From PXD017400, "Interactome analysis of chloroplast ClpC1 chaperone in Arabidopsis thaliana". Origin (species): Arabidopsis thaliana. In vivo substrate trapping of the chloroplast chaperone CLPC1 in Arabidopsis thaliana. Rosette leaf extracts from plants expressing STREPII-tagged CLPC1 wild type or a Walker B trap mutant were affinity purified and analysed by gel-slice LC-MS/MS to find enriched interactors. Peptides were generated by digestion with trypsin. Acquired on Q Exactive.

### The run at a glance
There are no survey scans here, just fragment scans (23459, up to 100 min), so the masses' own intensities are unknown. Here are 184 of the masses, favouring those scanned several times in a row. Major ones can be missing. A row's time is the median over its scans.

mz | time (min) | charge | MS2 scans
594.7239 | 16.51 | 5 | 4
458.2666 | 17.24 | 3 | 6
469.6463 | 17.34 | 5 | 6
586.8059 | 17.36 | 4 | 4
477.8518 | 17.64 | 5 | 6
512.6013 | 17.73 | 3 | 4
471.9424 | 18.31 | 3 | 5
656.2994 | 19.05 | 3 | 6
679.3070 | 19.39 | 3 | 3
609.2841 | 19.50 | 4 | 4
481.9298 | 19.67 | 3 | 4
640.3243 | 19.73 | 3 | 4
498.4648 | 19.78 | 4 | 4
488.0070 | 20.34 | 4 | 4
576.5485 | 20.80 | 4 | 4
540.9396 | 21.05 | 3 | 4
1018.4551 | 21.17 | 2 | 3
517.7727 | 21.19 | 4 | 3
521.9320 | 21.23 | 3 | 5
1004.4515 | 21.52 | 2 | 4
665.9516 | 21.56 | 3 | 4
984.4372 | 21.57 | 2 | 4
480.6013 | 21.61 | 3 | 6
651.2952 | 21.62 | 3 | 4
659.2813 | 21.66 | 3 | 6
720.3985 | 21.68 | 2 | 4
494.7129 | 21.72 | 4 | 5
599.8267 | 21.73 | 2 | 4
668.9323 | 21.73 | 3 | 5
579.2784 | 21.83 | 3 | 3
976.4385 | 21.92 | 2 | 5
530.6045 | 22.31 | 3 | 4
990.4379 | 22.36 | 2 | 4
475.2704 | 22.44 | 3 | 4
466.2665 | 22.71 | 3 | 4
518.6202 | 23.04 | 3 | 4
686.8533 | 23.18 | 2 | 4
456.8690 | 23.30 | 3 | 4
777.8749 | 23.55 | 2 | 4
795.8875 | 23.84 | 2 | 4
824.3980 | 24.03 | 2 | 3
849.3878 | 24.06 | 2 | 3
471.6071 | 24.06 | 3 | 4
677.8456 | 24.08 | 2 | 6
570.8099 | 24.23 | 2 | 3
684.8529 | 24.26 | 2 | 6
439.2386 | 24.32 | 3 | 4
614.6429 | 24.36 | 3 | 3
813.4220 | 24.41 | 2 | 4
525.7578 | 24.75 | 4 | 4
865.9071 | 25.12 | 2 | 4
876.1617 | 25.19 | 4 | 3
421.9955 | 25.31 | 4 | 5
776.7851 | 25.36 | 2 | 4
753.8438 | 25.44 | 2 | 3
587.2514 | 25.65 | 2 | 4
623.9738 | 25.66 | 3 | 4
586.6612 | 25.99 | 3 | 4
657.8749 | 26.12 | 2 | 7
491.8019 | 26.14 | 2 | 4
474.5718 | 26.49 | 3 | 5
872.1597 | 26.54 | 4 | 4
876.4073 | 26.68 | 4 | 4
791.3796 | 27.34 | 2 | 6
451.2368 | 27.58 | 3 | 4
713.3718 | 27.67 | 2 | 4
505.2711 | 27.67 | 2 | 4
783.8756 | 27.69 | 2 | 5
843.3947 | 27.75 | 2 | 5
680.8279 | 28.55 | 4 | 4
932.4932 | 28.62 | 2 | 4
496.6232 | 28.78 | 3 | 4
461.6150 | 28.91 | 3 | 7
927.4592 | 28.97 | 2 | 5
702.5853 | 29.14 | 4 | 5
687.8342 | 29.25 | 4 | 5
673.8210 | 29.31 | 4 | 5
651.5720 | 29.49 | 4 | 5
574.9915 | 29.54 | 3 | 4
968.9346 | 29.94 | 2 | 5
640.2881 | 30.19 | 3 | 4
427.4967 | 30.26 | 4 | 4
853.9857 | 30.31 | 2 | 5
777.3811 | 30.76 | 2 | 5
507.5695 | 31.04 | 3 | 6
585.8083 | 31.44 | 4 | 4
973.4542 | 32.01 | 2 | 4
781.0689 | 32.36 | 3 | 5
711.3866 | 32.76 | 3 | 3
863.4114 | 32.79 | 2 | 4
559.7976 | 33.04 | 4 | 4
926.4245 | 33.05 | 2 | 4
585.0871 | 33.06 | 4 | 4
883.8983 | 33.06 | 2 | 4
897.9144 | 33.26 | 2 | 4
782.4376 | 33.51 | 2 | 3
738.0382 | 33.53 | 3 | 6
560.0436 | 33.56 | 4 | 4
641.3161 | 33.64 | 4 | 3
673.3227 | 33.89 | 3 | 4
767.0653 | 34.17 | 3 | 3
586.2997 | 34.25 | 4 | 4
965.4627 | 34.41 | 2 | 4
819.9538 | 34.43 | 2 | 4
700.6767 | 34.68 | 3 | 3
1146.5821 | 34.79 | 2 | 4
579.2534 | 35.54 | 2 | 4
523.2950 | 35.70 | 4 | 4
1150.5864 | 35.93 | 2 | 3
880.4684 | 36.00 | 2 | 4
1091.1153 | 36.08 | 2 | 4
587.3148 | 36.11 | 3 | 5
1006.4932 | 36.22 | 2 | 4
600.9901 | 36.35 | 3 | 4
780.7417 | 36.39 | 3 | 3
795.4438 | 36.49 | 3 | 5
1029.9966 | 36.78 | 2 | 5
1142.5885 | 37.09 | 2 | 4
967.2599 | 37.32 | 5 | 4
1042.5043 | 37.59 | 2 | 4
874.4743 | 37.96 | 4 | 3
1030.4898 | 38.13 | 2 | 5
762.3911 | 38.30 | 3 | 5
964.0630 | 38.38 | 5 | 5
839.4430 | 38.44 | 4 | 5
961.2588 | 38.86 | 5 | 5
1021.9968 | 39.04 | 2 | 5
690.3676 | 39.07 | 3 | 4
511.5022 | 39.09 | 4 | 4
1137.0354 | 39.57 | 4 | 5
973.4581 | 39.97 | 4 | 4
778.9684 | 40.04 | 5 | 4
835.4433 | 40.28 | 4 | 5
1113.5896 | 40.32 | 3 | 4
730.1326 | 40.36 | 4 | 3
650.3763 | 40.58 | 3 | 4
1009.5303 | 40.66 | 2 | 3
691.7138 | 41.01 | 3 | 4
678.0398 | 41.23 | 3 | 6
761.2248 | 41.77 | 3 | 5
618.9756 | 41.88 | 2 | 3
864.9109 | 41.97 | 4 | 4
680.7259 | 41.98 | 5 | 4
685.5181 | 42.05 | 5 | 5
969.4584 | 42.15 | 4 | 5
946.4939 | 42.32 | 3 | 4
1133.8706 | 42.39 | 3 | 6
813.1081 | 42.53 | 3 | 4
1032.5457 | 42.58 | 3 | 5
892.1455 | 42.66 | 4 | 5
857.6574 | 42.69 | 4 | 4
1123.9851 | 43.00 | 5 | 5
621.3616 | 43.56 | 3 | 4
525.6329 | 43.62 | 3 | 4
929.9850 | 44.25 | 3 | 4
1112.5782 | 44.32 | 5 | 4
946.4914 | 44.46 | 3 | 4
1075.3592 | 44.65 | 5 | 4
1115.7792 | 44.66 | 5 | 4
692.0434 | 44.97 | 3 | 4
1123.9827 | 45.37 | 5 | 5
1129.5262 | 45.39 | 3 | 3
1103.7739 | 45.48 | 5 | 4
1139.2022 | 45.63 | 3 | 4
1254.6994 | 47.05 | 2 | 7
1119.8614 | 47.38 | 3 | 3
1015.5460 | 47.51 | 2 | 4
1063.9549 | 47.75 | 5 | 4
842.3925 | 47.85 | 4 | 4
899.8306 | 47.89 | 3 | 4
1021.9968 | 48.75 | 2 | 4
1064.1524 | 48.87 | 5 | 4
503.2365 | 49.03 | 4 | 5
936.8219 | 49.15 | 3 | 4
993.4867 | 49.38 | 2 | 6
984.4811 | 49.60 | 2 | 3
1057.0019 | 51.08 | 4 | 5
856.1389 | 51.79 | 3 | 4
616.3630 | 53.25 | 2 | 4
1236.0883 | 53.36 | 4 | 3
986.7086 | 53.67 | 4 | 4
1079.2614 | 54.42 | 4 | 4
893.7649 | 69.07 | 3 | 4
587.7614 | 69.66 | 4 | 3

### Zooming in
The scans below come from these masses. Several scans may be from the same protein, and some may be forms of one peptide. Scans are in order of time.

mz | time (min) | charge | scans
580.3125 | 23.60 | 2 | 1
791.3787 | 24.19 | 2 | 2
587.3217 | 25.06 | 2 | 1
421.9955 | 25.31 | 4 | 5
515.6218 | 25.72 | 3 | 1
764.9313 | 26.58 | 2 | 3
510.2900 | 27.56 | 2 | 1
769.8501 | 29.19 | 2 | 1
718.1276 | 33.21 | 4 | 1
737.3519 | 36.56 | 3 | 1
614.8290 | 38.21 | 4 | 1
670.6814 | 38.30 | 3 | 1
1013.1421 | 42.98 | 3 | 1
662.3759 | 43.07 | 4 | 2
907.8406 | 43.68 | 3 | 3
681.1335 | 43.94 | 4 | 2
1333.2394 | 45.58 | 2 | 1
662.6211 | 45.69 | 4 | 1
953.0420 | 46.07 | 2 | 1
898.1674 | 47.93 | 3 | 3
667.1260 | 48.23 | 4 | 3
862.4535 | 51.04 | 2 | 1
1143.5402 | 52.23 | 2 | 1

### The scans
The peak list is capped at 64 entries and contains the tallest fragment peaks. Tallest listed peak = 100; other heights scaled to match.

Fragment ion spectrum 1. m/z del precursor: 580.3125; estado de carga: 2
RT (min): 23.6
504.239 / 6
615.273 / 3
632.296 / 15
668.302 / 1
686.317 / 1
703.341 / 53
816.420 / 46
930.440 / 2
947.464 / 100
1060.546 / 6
Peak assignments: {"y4": 504.239, "y5": 632.296, "y6": 703.341, "y7": 816.420, "y8": 947.464, "y9": 1060.546, "y5-NH3": 615.273, "y6-NH3": 686.317, "y8-NH3": 930.440}
Match: VIMLAQEEAR (prob. 99%)

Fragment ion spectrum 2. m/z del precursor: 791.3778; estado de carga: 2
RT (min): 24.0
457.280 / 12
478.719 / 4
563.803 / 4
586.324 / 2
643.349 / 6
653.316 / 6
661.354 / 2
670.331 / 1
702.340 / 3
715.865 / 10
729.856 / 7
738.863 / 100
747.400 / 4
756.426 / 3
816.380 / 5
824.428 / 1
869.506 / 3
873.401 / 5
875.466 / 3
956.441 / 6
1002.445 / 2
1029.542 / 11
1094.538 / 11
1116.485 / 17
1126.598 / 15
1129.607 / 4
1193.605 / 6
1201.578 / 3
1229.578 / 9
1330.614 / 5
Peak assignments: none made
Match: no reliable match

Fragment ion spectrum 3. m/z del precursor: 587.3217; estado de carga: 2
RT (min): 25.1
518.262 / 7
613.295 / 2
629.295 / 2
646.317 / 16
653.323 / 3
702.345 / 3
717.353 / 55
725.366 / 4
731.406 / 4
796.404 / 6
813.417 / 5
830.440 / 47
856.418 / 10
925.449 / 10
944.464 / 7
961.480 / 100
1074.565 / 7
Peak assignments: {"y4": 518.262, "y5": 646.317, "y6": 717.353, "y7": 830.440, "y8": 961.480, "y9": 1074.565, "y5-NH3": 629.295, "y7-NH3": 813.417}
Match: VIMLAQE(+14.02)EAR (prob. 40%); or VIMLAQEE(+14.02)AR (prob. 40%); or VIMLAQEEAR(+14.02) (prob. 10%)

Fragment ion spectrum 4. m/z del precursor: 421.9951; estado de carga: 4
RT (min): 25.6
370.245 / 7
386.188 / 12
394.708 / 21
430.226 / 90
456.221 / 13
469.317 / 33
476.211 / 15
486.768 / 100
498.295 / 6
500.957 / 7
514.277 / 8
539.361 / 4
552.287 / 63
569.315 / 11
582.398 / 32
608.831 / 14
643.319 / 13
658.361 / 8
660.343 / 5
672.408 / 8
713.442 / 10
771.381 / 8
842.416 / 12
Peak assignments: {"y5": 660.343, "y6^2+": 394.708, "y7^2+": 430.226, "y8^2+": 486.768, "y9^2+": 552.287, "y10^2+": 608.831, "y11^2+": 658.361, "y12^3+": 500.957, "b3": 370.245, "b4": 469.317, "b5": 582.398, "b6": 713.442, "y4-NH3": 514.277, "y5-NH3": 643.319, "y6-NH3": 771.381, "y6-NH3^2+": 386.188, "y7-NH3": 842.416, "b10-NH3^2+": 569.315}
Match: AIK(+57.02)VIMLAQEEARR (prob. 45%); or (+57.02)-AIKVIMLAQEEARR (prob. 25%); or another sequence or form (prob. 30%)

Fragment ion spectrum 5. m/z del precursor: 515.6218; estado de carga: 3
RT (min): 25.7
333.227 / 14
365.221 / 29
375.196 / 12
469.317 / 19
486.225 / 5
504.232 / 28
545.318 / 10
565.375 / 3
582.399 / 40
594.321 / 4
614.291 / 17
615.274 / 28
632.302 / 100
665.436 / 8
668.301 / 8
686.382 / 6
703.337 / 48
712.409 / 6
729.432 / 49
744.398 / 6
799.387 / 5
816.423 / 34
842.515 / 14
Peak assignments: {"y3": 375.196, "y5": 632.302, "y6": 703.337, "y7": 816.423, "b4": 469.317, "b5": 582.399, "b6": 729.432, "b6^2+": 365.221, "b7": 842.515, "y4-H2O": 486.225, "y5-H2O": 614.291, "y5-NH3": 615.274, "y7-NH3": 799.387, "b5-NH3": 565.375, "b6-CH4SO": 665.436, "b6-NH3": 712.409}
Match: (+57.02)-AIKVIM(+15.99)LAQEEAR (prob. 40%); or AIK(+57.02)VIM(+15.99)LAQEEAR (prob. 30%); or another sequence or form (prob. 30%)

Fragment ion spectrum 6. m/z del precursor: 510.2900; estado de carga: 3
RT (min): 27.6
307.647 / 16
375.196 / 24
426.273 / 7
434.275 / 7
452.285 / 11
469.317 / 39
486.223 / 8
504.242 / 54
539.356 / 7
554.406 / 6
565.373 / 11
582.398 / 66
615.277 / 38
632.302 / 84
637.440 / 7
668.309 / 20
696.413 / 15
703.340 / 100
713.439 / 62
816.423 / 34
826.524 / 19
Peak assignments: {"y3": 375.196, "y4": 504.242, "y5": 632.302, "y6": 703.340, "y7": 816.423, "b4": 469.317, "b5": 582.398, "b6": 713.439, "b7": 826.524, "y5-NH3": 615.277, "y5-H2O^2+": 307.647, "b4-NH3": 452.285, "b5-NH3": 565.373, "b6-NH3": 696.413, "a5": 554.406}
Match: (+57.02)-AIKVIMLAQEEAR (prob. 45%); or AIK(+57.02)VIMLAQEEAR (prob. 25%); or another sequence or form (prob. 30%)

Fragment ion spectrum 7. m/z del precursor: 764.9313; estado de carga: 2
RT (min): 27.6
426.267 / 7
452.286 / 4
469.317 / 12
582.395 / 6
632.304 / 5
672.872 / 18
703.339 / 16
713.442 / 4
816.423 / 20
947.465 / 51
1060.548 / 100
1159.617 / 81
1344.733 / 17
Compared with scan 1, the neutral mass is about 369.24 Da heavier. The peaks in common include scan 1's y5, y6, y7, y8 and y9.
Peak assignments: {"y5": 632.304, "y6": 703.339, "y7": 816.423, "y8": 947.465, "y9": 1060.548, "y10": 1159.617, "y11": 1344.733, "y11^2+": 672.872, "b4": 469.317, "b5": 582.395, "b6": 713.442, "b4-NH3": 452.286}
Match: AIK(+57.02)VIMLAQEEAR (prob. 90%)

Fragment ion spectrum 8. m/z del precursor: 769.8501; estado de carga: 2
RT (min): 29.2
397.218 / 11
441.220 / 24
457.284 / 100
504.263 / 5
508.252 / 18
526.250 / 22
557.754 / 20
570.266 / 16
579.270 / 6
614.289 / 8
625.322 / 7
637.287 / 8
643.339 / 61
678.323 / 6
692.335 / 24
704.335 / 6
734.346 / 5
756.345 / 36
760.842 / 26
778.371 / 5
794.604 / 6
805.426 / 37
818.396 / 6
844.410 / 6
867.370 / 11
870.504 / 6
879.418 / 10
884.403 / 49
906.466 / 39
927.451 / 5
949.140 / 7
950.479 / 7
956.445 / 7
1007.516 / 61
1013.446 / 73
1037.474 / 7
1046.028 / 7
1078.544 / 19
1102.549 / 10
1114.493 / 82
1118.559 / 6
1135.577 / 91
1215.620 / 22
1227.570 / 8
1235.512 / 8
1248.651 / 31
Peak assignments: {"y3": 441.220, "y4": 570.266, "y5": 756.345, "y6": 884.403, "y7": 1013.446, "y8": 1114.493, "y8^2+": 557.754, "y9": 1227.570, "y9^2+": 614.289, "b5": 526.250, "y6-NH3": 867.370, "b6-H2O": 637.287, "precursor-H2O^2+": 760.842}
Match: (-17.03)-QAELTEQWEHER (prob. 99%)

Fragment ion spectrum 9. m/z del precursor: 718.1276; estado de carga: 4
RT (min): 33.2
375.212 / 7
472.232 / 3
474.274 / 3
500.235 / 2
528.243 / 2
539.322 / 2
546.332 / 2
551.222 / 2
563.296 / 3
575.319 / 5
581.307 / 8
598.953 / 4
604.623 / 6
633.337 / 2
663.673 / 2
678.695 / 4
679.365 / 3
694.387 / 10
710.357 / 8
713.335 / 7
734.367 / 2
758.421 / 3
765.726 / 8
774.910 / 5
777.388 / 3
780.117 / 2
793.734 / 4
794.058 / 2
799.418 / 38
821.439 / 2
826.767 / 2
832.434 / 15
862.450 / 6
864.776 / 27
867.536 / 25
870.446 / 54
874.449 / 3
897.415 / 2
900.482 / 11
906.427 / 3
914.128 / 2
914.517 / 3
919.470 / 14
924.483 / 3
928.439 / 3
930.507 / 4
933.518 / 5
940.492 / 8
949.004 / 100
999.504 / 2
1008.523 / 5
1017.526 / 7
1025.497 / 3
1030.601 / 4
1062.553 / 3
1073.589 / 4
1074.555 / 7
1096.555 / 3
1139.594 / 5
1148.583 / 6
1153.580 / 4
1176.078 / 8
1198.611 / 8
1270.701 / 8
Peak assignments: {"y6": 758.421, "y7": 914.517, "y10": 1270.701, "y14^2+": 821.439, "y16^2+": 900.482, "y17^2+": 949.004, "y18^2+": 1017.526, "y18^3+": 678.695, "y19^2+": 1074.555, "y20^3+": 765.726, "y21^2+": 1198.611, "y21^3+": 799.418, "y22^3+": 832.434, "y23^3+": 870.446, "y24^3+": 919.470, "b4": 474.274, "b5": 575.319, "y17-NH3^2+": 940.492, "y18-H2O^2+": 1008.523, "y20-NH3^2+": 1139.594, "b20-NH3^2+": 1096.555, "int(PASNSA)": 528.243}
Match: LFNVTFNHPASNSAVENIRPQLC(+57.02)IK (prob. 99%)

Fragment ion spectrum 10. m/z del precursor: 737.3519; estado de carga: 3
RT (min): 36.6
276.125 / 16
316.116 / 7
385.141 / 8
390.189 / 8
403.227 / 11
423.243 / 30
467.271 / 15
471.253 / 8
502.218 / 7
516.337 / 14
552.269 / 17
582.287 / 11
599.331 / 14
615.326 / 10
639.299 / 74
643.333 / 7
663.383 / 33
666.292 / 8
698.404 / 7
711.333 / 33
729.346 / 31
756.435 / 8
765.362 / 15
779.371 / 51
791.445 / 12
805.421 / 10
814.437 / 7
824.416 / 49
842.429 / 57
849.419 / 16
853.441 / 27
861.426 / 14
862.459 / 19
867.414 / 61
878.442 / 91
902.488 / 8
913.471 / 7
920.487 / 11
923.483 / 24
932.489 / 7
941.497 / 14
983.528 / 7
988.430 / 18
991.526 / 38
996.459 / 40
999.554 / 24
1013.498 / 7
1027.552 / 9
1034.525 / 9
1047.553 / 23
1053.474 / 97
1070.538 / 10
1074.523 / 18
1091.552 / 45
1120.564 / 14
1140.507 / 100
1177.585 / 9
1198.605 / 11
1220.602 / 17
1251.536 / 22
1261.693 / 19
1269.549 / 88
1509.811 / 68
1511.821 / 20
Peak assignments: {"y4": 552.269, "y5": 639.299, "y7": 867.414, "y8": 996.459, "y9": 1053.474, "y10": 1140.507, "y11": 1269.549, "b6": 729.346, "b7": 842.429, "b8": 941.497, "b8^2+": 471.253, "b9": 1070.538, "y11-H2O": 1251.536, "b5-H2O": 582.287, "b6-H2O": 711.333, "b7-H2O": 824.416, "b8-H2O": 923.483, "a7": 814.437, "int(GEE)": 316.116}
Match: ENKIDELVESGEEVSEFEK (prob. 99%)
Apparently also in the isolation window: LGEHNIDVLEGNEQFINAAK [z=3] - y6 663.383, b7 779.371, y7 791.445, b8 878.442, y8 920.487, b9 991.526, y9 1034.525, y10 1091.552, b10 1120.564, b11 1177.585, y11 1220.602

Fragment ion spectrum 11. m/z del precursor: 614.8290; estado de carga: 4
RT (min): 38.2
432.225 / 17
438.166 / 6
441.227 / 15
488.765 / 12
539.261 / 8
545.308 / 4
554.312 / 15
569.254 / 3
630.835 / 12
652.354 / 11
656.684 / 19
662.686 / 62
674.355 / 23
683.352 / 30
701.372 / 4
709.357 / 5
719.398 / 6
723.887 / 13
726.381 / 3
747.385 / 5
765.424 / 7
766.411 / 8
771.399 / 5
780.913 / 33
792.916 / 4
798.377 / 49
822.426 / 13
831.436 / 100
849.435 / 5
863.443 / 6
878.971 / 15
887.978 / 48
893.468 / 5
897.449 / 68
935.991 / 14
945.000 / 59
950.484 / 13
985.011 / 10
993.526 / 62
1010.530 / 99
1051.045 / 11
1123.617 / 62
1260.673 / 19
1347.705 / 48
Peak assignments: {"y3": 441.227, "y4": 554.312, "y5": 683.352, "y6": 798.377, "y7": 897.449, "y9": 1123.617, "y10": 1260.673, "y10^2+": 630.835, "y11": 1347.705, "y11^2+": 674.355, "y13^2+": 780.913, "y14^2+": 831.436, "y15^2+": 887.978, "y16^2+": 945.000, "y17^2+": 993.526, "y17^3+": 662.686, "y18^2+": 1051.045, "b9": 1010.530, "b13^2+": 723.887, "y14-H2O^2+": 822.426, "y16-H2O^2+": 935.991, "y17-NH3^2+": 985.011, "b16-NH3^2+": 878.971}
Match: LIEDPNLTNVSHLLVDEIHER (prob. 99%)

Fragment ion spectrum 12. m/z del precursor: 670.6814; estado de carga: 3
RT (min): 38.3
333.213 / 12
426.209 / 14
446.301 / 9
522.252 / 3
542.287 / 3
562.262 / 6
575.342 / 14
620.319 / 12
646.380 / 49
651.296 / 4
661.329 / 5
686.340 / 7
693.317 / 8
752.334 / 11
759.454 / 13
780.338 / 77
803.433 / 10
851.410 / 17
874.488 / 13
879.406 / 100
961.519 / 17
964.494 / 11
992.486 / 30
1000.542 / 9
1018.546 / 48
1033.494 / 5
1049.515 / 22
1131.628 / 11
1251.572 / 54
Peak assignments: {"y3": 333.213, "y4": 446.301, "y5": 575.342, "y6": 646.380, "y7": 759.454, "y8": 874.488, "y9": 961.519, "y10": 1018.546, "y11": 1131.628, "b4": 522.252, "b5": 651.296, "b6": 780.338, "b7": 879.406, "b8": 992.486, "b9": 1049.515, "b11": 1251.572, "y10-H2O": 1000.542, "a7": 851.410, "a8": 964.494, "int(FREE)": 562.262}
Match: SMFREEVLGSDIAEIVSK (prob. 99%)

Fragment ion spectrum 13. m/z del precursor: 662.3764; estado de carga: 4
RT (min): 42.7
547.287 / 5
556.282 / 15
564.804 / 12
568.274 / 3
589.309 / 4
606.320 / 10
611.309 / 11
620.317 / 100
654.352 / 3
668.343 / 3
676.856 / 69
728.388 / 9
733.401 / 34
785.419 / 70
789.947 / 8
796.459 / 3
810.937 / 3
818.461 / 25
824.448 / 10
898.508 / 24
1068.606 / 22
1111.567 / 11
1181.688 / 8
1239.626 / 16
Peak assignments: {"y8": 728.388, "y9": 785.419, "y10": 898.508, "y12": 1068.606, "y13": 1181.688, "b7": 824.448, "b10": 1111.567, "b10^2+": 556.282, "b11": 1239.626, "b11^2+": 620.317, "b12^2+": 676.856, "b13^2+": 733.401, "b14^2+": 789.947, "b15^2+": 818.461, "b10-H2O^2+": 547.287, "b11-H2O^2+": 611.309, "b12-NH3^2+": 668.343, "a7": 796.459}
Match: RLGHNFVGTEQILLGLIGEGT(-18.01)GIAAK (prob. 20%); or RLGHNFVGTEQILLGLIGE(-18.01)GTGIAAK (prob. 15%); or another sequence or form (prob. 65%)

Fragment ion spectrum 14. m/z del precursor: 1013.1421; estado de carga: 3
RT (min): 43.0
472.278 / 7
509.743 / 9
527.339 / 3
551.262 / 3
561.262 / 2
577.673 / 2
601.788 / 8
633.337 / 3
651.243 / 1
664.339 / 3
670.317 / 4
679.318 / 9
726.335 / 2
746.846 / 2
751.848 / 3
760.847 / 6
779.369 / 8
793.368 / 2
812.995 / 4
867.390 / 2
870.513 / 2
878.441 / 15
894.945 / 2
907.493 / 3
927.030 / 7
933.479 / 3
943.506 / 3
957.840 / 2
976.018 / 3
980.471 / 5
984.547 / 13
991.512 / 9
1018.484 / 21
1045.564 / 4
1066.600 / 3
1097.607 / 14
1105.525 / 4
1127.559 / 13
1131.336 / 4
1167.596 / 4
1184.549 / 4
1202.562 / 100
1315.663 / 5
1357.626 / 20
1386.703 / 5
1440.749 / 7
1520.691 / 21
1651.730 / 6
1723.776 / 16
Peak assignments: {"y7": 679.318, "y8": 793.368, "y10": 1018.484, "y10^2+": 509.743, "y11": 1105.525, "y12": 1202.562, "y12^2+": 601.788, "y13": 1315.663, "y14": 1386.703, "b8": 867.390, "b9": 980.471, "b10": 1127.559, "b12": 1357.626, "b13": 1520.691, "b13^2+": 760.847, "b14": 1651.730, "y6-NH3": 561.262, "y12-H2O": 1184.549, "b12-H2O^2+": 670.317, "b13-H2O^2+": 751.848}
Match: TVDDGIHELFTEYMALPSPQNTTSEGGK (prob. 90%)

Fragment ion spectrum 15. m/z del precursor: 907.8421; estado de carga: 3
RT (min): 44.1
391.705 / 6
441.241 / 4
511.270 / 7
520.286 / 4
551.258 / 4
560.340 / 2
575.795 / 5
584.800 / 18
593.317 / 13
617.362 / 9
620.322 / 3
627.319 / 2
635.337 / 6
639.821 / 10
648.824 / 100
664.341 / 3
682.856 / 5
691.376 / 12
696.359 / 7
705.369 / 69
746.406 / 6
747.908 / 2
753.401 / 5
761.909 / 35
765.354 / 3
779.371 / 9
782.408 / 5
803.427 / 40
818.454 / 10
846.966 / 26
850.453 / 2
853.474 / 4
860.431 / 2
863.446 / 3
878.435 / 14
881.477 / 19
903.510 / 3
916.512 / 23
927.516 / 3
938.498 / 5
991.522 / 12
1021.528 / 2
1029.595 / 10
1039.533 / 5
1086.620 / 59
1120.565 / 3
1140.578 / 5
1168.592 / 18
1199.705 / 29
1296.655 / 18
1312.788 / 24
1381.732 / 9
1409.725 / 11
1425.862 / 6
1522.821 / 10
Peak assignments: {"y6": 560.340, "y7": 617.362, "y8": 746.406, "y9": 803.427, "y10": 916.512, "y11": 1029.595, "y12": 1086.620, "y13": 1199.705, "y14": 1312.788, "y15": 1425.862, "b5": 635.337, "b6": 782.408, "b6^2+": 391.705, "b7": 881.477, "b7^2+": 441.241, "b8": 938.498, "b9": 1039.533, "b10": 1168.592, "b10^2+": 584.800, "b11": 1296.655, "b11^2+": 648.824, "b12": 1409.725, "b12^2+": 705.369, "b13": 1522.821, "b13^2+": 761.909, "b14^2+": 818.454, "b15^2+": 846.966, "b16^2+": 903.510, "b9-H2O": 1021.528, "b9-H2O^2+": 511.270, "b10-H2O^2+": 575.795, "b11-H2O^2+": 639.821, "b12-H2O^2+": 696.359, "b13-NH3^2+": 753.401, "a12": 1381.732}
Match: (+57.02)-RLGHNFVGTEQILLGLIGEGTGIAAK (prob. 55%); or RLGH(+57.02)NFVGTEQILLGLIGEGTGIAAK (prob. 15%); or another sequence or form (prob. 30%)

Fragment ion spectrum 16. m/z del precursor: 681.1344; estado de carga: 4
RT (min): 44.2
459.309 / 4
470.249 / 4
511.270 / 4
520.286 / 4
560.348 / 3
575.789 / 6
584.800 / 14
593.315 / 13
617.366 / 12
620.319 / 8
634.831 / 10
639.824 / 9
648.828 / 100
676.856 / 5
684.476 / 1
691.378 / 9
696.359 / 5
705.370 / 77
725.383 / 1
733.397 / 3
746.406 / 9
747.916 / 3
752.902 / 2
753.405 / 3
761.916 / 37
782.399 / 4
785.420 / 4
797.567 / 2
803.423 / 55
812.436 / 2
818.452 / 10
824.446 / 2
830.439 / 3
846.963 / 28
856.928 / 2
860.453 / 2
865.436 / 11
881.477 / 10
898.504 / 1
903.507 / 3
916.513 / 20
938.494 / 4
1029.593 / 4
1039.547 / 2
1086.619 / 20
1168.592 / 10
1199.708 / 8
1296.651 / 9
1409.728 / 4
Peak assignments: {"y6": 560.348, "y7": 617.366, "y8": 746.406, "y9": 803.423, "y10": 916.513, "y11": 1029.593, "y12": 1086.619, "y13": 1199.708, "b6": 782.399, "b7": 881.477, "b8": 938.494, "b9": 1039.547, "b10": 1168.592, "b10^2+": 584.800, "b11": 1296.651, "b11^2+": 648.828, "b12": 1409.728, "b12^2+": 705.370, "b13^2+": 761.916, "b14^2+": 818.452, "b15^2+": 846.963, "b16^2+": 903.507, "y9-H2O": 785.420, "y10-H2O": 898.504, "b9-H2O^2+": 511.270, "b10-H2O^2+": 575.789, "b11-H2O^2+": 639.824, "b12-H2O^2+": 696.359, "b13-H2O^2+": 752.902, "b13-NH3^2+": 753.405}
Match: RLGH(+57.02)NFVGTEQILLGLIGEGTGIAAK (prob. 50%); or (+57.02)-RLGHNFVGTEQILLGLIGEGTGIAAK (prob. 5%); or another sequence or form (prob. 45%)

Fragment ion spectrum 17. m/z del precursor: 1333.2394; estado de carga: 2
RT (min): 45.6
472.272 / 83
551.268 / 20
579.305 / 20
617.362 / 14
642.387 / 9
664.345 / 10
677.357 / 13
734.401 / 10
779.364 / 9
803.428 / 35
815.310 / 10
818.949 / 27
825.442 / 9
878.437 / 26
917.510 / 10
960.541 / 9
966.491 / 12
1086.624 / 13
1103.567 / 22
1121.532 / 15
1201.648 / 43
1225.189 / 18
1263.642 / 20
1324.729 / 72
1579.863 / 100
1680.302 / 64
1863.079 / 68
Peak assignments: {"y7": 617.362, "y9": 803.428, "y12": 1086.624, "b5": 579.305, "b7": 825.442, "b14": 1579.863, "b15^2+": 818.949, "b17": 1863.079, "b18^2+": 960.541, "b9-NH3": 966.491, "precursor-NH3^2+": 1324.729}
Match: RLGHN(+0.98)FVGTEQILLGLIGEGTGIAAK (prob. 85%); or another sequence or form (prob. 15%)

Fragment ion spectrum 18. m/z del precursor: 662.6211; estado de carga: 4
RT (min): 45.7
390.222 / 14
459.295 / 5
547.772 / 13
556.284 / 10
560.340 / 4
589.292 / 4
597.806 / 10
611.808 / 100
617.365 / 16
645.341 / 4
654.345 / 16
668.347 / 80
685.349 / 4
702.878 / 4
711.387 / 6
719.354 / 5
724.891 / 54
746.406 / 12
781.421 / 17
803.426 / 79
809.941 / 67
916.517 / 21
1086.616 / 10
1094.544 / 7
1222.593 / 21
Peak assignments: {"y5": 459.295, "y6": 560.340, "y7": 617.365, "y8": 746.406, "y9": 803.426, "y10": 916.517, "y12": 1086.616, "b10": 1094.544, "b10^2+": 547.772, "b11": 1222.593, "b11^2+": 611.808, "b12^2+": 668.347, "b13^2+": 724.891, "b14^2+": 781.421, "b15^2+": 809.941}
Match: RLGHN(-17.03)FVGTEQILLGLIGEGTGIAAK (prob. 35%); or another sequence or form (prob. 65%)

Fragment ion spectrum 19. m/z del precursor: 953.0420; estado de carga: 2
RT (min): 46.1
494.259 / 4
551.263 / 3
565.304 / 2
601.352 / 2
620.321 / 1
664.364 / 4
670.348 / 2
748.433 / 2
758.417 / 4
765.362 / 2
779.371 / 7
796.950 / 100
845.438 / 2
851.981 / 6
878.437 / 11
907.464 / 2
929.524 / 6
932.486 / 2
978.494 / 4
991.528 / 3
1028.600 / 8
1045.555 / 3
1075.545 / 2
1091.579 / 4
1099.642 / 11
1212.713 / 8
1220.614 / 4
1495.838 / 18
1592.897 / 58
Peak assignments: {"y8": 929.524, "y9": 1028.600, "y10": 1099.642, "y11": 1212.713, "y14": 1495.838, "y14^2+": 748.433, "y15": 1592.897, "y15^2+": 796.950, "y16-H2O^2+": 851.981, "int(PPDAL)": 494.259}
Match: ALQPPDALAVENAIELLK (prob. 90%)

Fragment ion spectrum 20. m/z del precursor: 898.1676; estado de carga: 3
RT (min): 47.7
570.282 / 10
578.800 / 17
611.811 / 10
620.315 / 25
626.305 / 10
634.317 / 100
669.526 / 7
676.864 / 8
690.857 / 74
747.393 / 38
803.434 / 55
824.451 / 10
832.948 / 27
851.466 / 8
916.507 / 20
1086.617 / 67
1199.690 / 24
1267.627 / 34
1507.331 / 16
Peak assignments: {"y9": 803.434, "y10": 916.507, "y12": 1086.617, "y13": 1199.690, "b7": 824.451, "b10^2+": 570.282, "b11": 1267.627, "b11^2+": 634.317, "b12^2+": 690.857, "b13^2+": 747.393}
Match: RLGHNFVGT(+27.99)EQILLGLIGEGTGIAAK (prob. 30%); or (+27.99)-RLGHNFVGTEQILLGLIGEGTGIAAK (prob. 5%); or another sequence or form (prob. 65%)

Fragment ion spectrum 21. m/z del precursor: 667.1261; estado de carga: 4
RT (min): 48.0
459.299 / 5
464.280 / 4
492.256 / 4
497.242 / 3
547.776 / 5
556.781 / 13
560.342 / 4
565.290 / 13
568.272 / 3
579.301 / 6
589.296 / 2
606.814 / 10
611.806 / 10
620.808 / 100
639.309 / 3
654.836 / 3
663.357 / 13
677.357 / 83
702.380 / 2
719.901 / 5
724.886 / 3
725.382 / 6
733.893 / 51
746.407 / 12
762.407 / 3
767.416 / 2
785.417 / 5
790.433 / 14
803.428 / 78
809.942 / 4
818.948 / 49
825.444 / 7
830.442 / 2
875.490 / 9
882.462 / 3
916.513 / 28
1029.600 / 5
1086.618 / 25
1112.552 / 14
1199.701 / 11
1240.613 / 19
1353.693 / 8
Same neutral mass as scan 17, in a different charge state, but 2 min later. The peaks in common include scan 17's b5, b7, b15^2+, y9 and y12.
Peak assignments: {"y5": 459.299, "y6": 560.342, "y8": 746.407, "y9": 803.428, "y10": 916.513, "y11": 1029.600, "y12": 1086.618, "y13": 1199.701, "b5": 579.301, "b7": 825.444, "b8": 882.462, "b9^2+": 492.256, "b10": 1112.552, "b10^2+": 556.781, "b11": 1240.613, "b11^2+": 620.808, "b12": 1353.693, "b12^2+": 677.357, "b13^2+": 733.893, "b14^2+": 790.433, "b15^2+": 818.948, "b16^2+": 875.490, "y9-H2O": 785.417, "b10-H2O^2+": 547.776, "b11-H2O^2+": 611.806, "b13-H2O^2+": 724.886, "b13-NH3^2+": 725.382, "b15-H2O^2+": 809.942}
Match: RLGHN(+0.98)FVGTEQILLGLIGEGTGIAAK (prob. 95%)

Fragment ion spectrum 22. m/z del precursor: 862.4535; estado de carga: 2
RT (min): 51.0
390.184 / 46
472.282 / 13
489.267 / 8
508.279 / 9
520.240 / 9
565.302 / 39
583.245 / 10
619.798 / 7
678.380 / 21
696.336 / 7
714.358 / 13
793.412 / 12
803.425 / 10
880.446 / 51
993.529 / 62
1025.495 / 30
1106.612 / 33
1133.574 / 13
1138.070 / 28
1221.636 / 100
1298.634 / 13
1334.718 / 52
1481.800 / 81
Peak assignments: {"y4": 508.279, "y5": 565.302, "y6": 678.380, "y7": 793.412, "y8": 880.446, "y9": 993.529, "y10": 1106.612, "y11": 1221.636, "y12": 1334.718, "y13": 1481.800, "b3": 390.184, "b6-NH3": 714.358}
Match: NQFLDLLSDIGFVDK (prob. 99%)

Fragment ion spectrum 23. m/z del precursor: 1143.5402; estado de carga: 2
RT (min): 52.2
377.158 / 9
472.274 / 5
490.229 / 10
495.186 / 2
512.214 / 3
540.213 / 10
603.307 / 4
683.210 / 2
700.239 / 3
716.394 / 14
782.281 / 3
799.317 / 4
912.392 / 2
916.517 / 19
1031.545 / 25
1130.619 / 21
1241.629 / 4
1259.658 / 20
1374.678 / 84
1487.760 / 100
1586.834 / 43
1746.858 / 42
Peak assignments: {"y4": 490.229, "y5": 603.307, "y6": 716.394, "y8": 916.517, "y9": 1031.545, "y10": 1130.619, "y11": 1259.658, "y12": 1374.678, "y13": 1487.760, "y14": 1586.834, "y15": 1746.858, "b4": 540.213, "b5": 700.239, "b6": 799.317, "b7": 912.392, "y11-H2O": 1241.629, "b5-NH3": 683.210, "b6-NH3": 782.281, "a4": 512.214}
Match: DFNYC(+57.02)VIDEVDSILIDEAR (prob. 99%)

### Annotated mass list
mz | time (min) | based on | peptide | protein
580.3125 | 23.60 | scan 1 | VIMLAQEEAR | CLPC1
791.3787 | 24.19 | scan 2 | no label | -
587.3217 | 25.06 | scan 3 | VIMLAQE(+14.02)EAR (site uncertain) | CLPC1
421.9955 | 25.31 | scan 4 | AIK(+57.02)VIMLAQEEARR (only a guess) | CLPC1, if the peptide is right
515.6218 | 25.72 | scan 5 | (+57.02)-AIKVIM(+15.99)LAQEEAR (only a guess) | CLPC1, if the peptide is right
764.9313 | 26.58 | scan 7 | AIK(+57.02)VIMLAQEEAR | CLPC1
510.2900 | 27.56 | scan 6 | (+57.02)-AIKVIMLAQEEAR (only a guess) | CLPC1, if the peptide is right
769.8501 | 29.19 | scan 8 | (-17.03)-QAELTEQWEHER | CLPB3
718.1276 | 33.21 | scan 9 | LFNVTFNHPASNSAVENIRPQLC(+57.02)IK | HAT
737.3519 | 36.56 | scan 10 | ENKIDELVESGEEVSEFEK | PATL1
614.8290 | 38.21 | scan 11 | LIEDPNLTNVSHLLVDEIHER | At2g35920
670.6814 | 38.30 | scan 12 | SMFREEVLGSDIAEIVSK | CLPB3
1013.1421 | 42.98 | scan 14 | TVDDGIHELFTEYMALPSPQNTTSEGGK | HAT
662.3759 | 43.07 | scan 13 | RLGHNFVGTEQILLGLIGEGT(-18.01)GIAAK (only a guess) | CLPC1 (or a close relative), if the peptide is right
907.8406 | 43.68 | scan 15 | (+57.02)-RLGHNFVGTEQILLGLIGEGTGIAAK (uncertain) | CLPC1 (or a close relative), if the peptide is right
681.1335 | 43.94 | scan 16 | RLGH(+57.02)NFVGTEQILLGLIGEGTGIAAK (only a guess) | CLPC1 (or a close relative), if the peptide is right
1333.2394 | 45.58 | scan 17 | RLGHN(+0.98)FVGTEQILLGLIGEGTGIAAK | CLPC1 (or a close relative)
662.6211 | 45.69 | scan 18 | RLGHN(-17.03)FVGTEQILLGLIGEGTGIAAK (only a guess) | CLPC1 (or a close relative), if the peptide is right
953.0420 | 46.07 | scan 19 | ALQPPDALAVENAIELLK | At2g35920
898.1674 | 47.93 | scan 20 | RLGHNFVGT(+27.99)EQILLGLIGEGTGIAAK (only a guess) | CLPC1 (or a close relative), if the peptide is right
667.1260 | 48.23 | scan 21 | RLGHN(+0.98)FVGTEQILLGLIGEGTGIAAK | CLPC1 (or a close relative)
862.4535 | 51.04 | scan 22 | NQFLDLLSDIGFVDK | At2g35920
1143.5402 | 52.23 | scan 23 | DFNYC(+57.02)VIDEVDSILIDEAR | SECA1

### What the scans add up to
- Scans 1, 3, 7, 17 and 21: 3 peptides of Chaperone protein ClpC1, chloroplastic (CLPC1, Q9FI56). These scans cover residues 102-140 of its 929 residues. 1 of the peptides could also come from a close relative. Scans 4, 5, 6, 13, 15, 16, 18 and 20 may belong here too.
- Scans 8 and 12: 2 peptides of Chaperone protein ClpB3, chloroplastic (CLPB3, Q9LF37). These scans cover residues 531-542 and 605-622 of its 968 residues.
- Scans 9 and 14: 2 peptides of Zinc finger BED domain-containing protein DAYSLEEPER (HAT, Q9M2N5). These scans cover residues 298-322 and 543-570 of its 696 residues.
- Scans 11, 19 and 22: 3 peptides of DExH-box ATP-dependent RNA helicase DExH1 (At2g35920, F4ILR7). These scans cover residues 337-357, 674-691 and 813-827 of its 995 residues.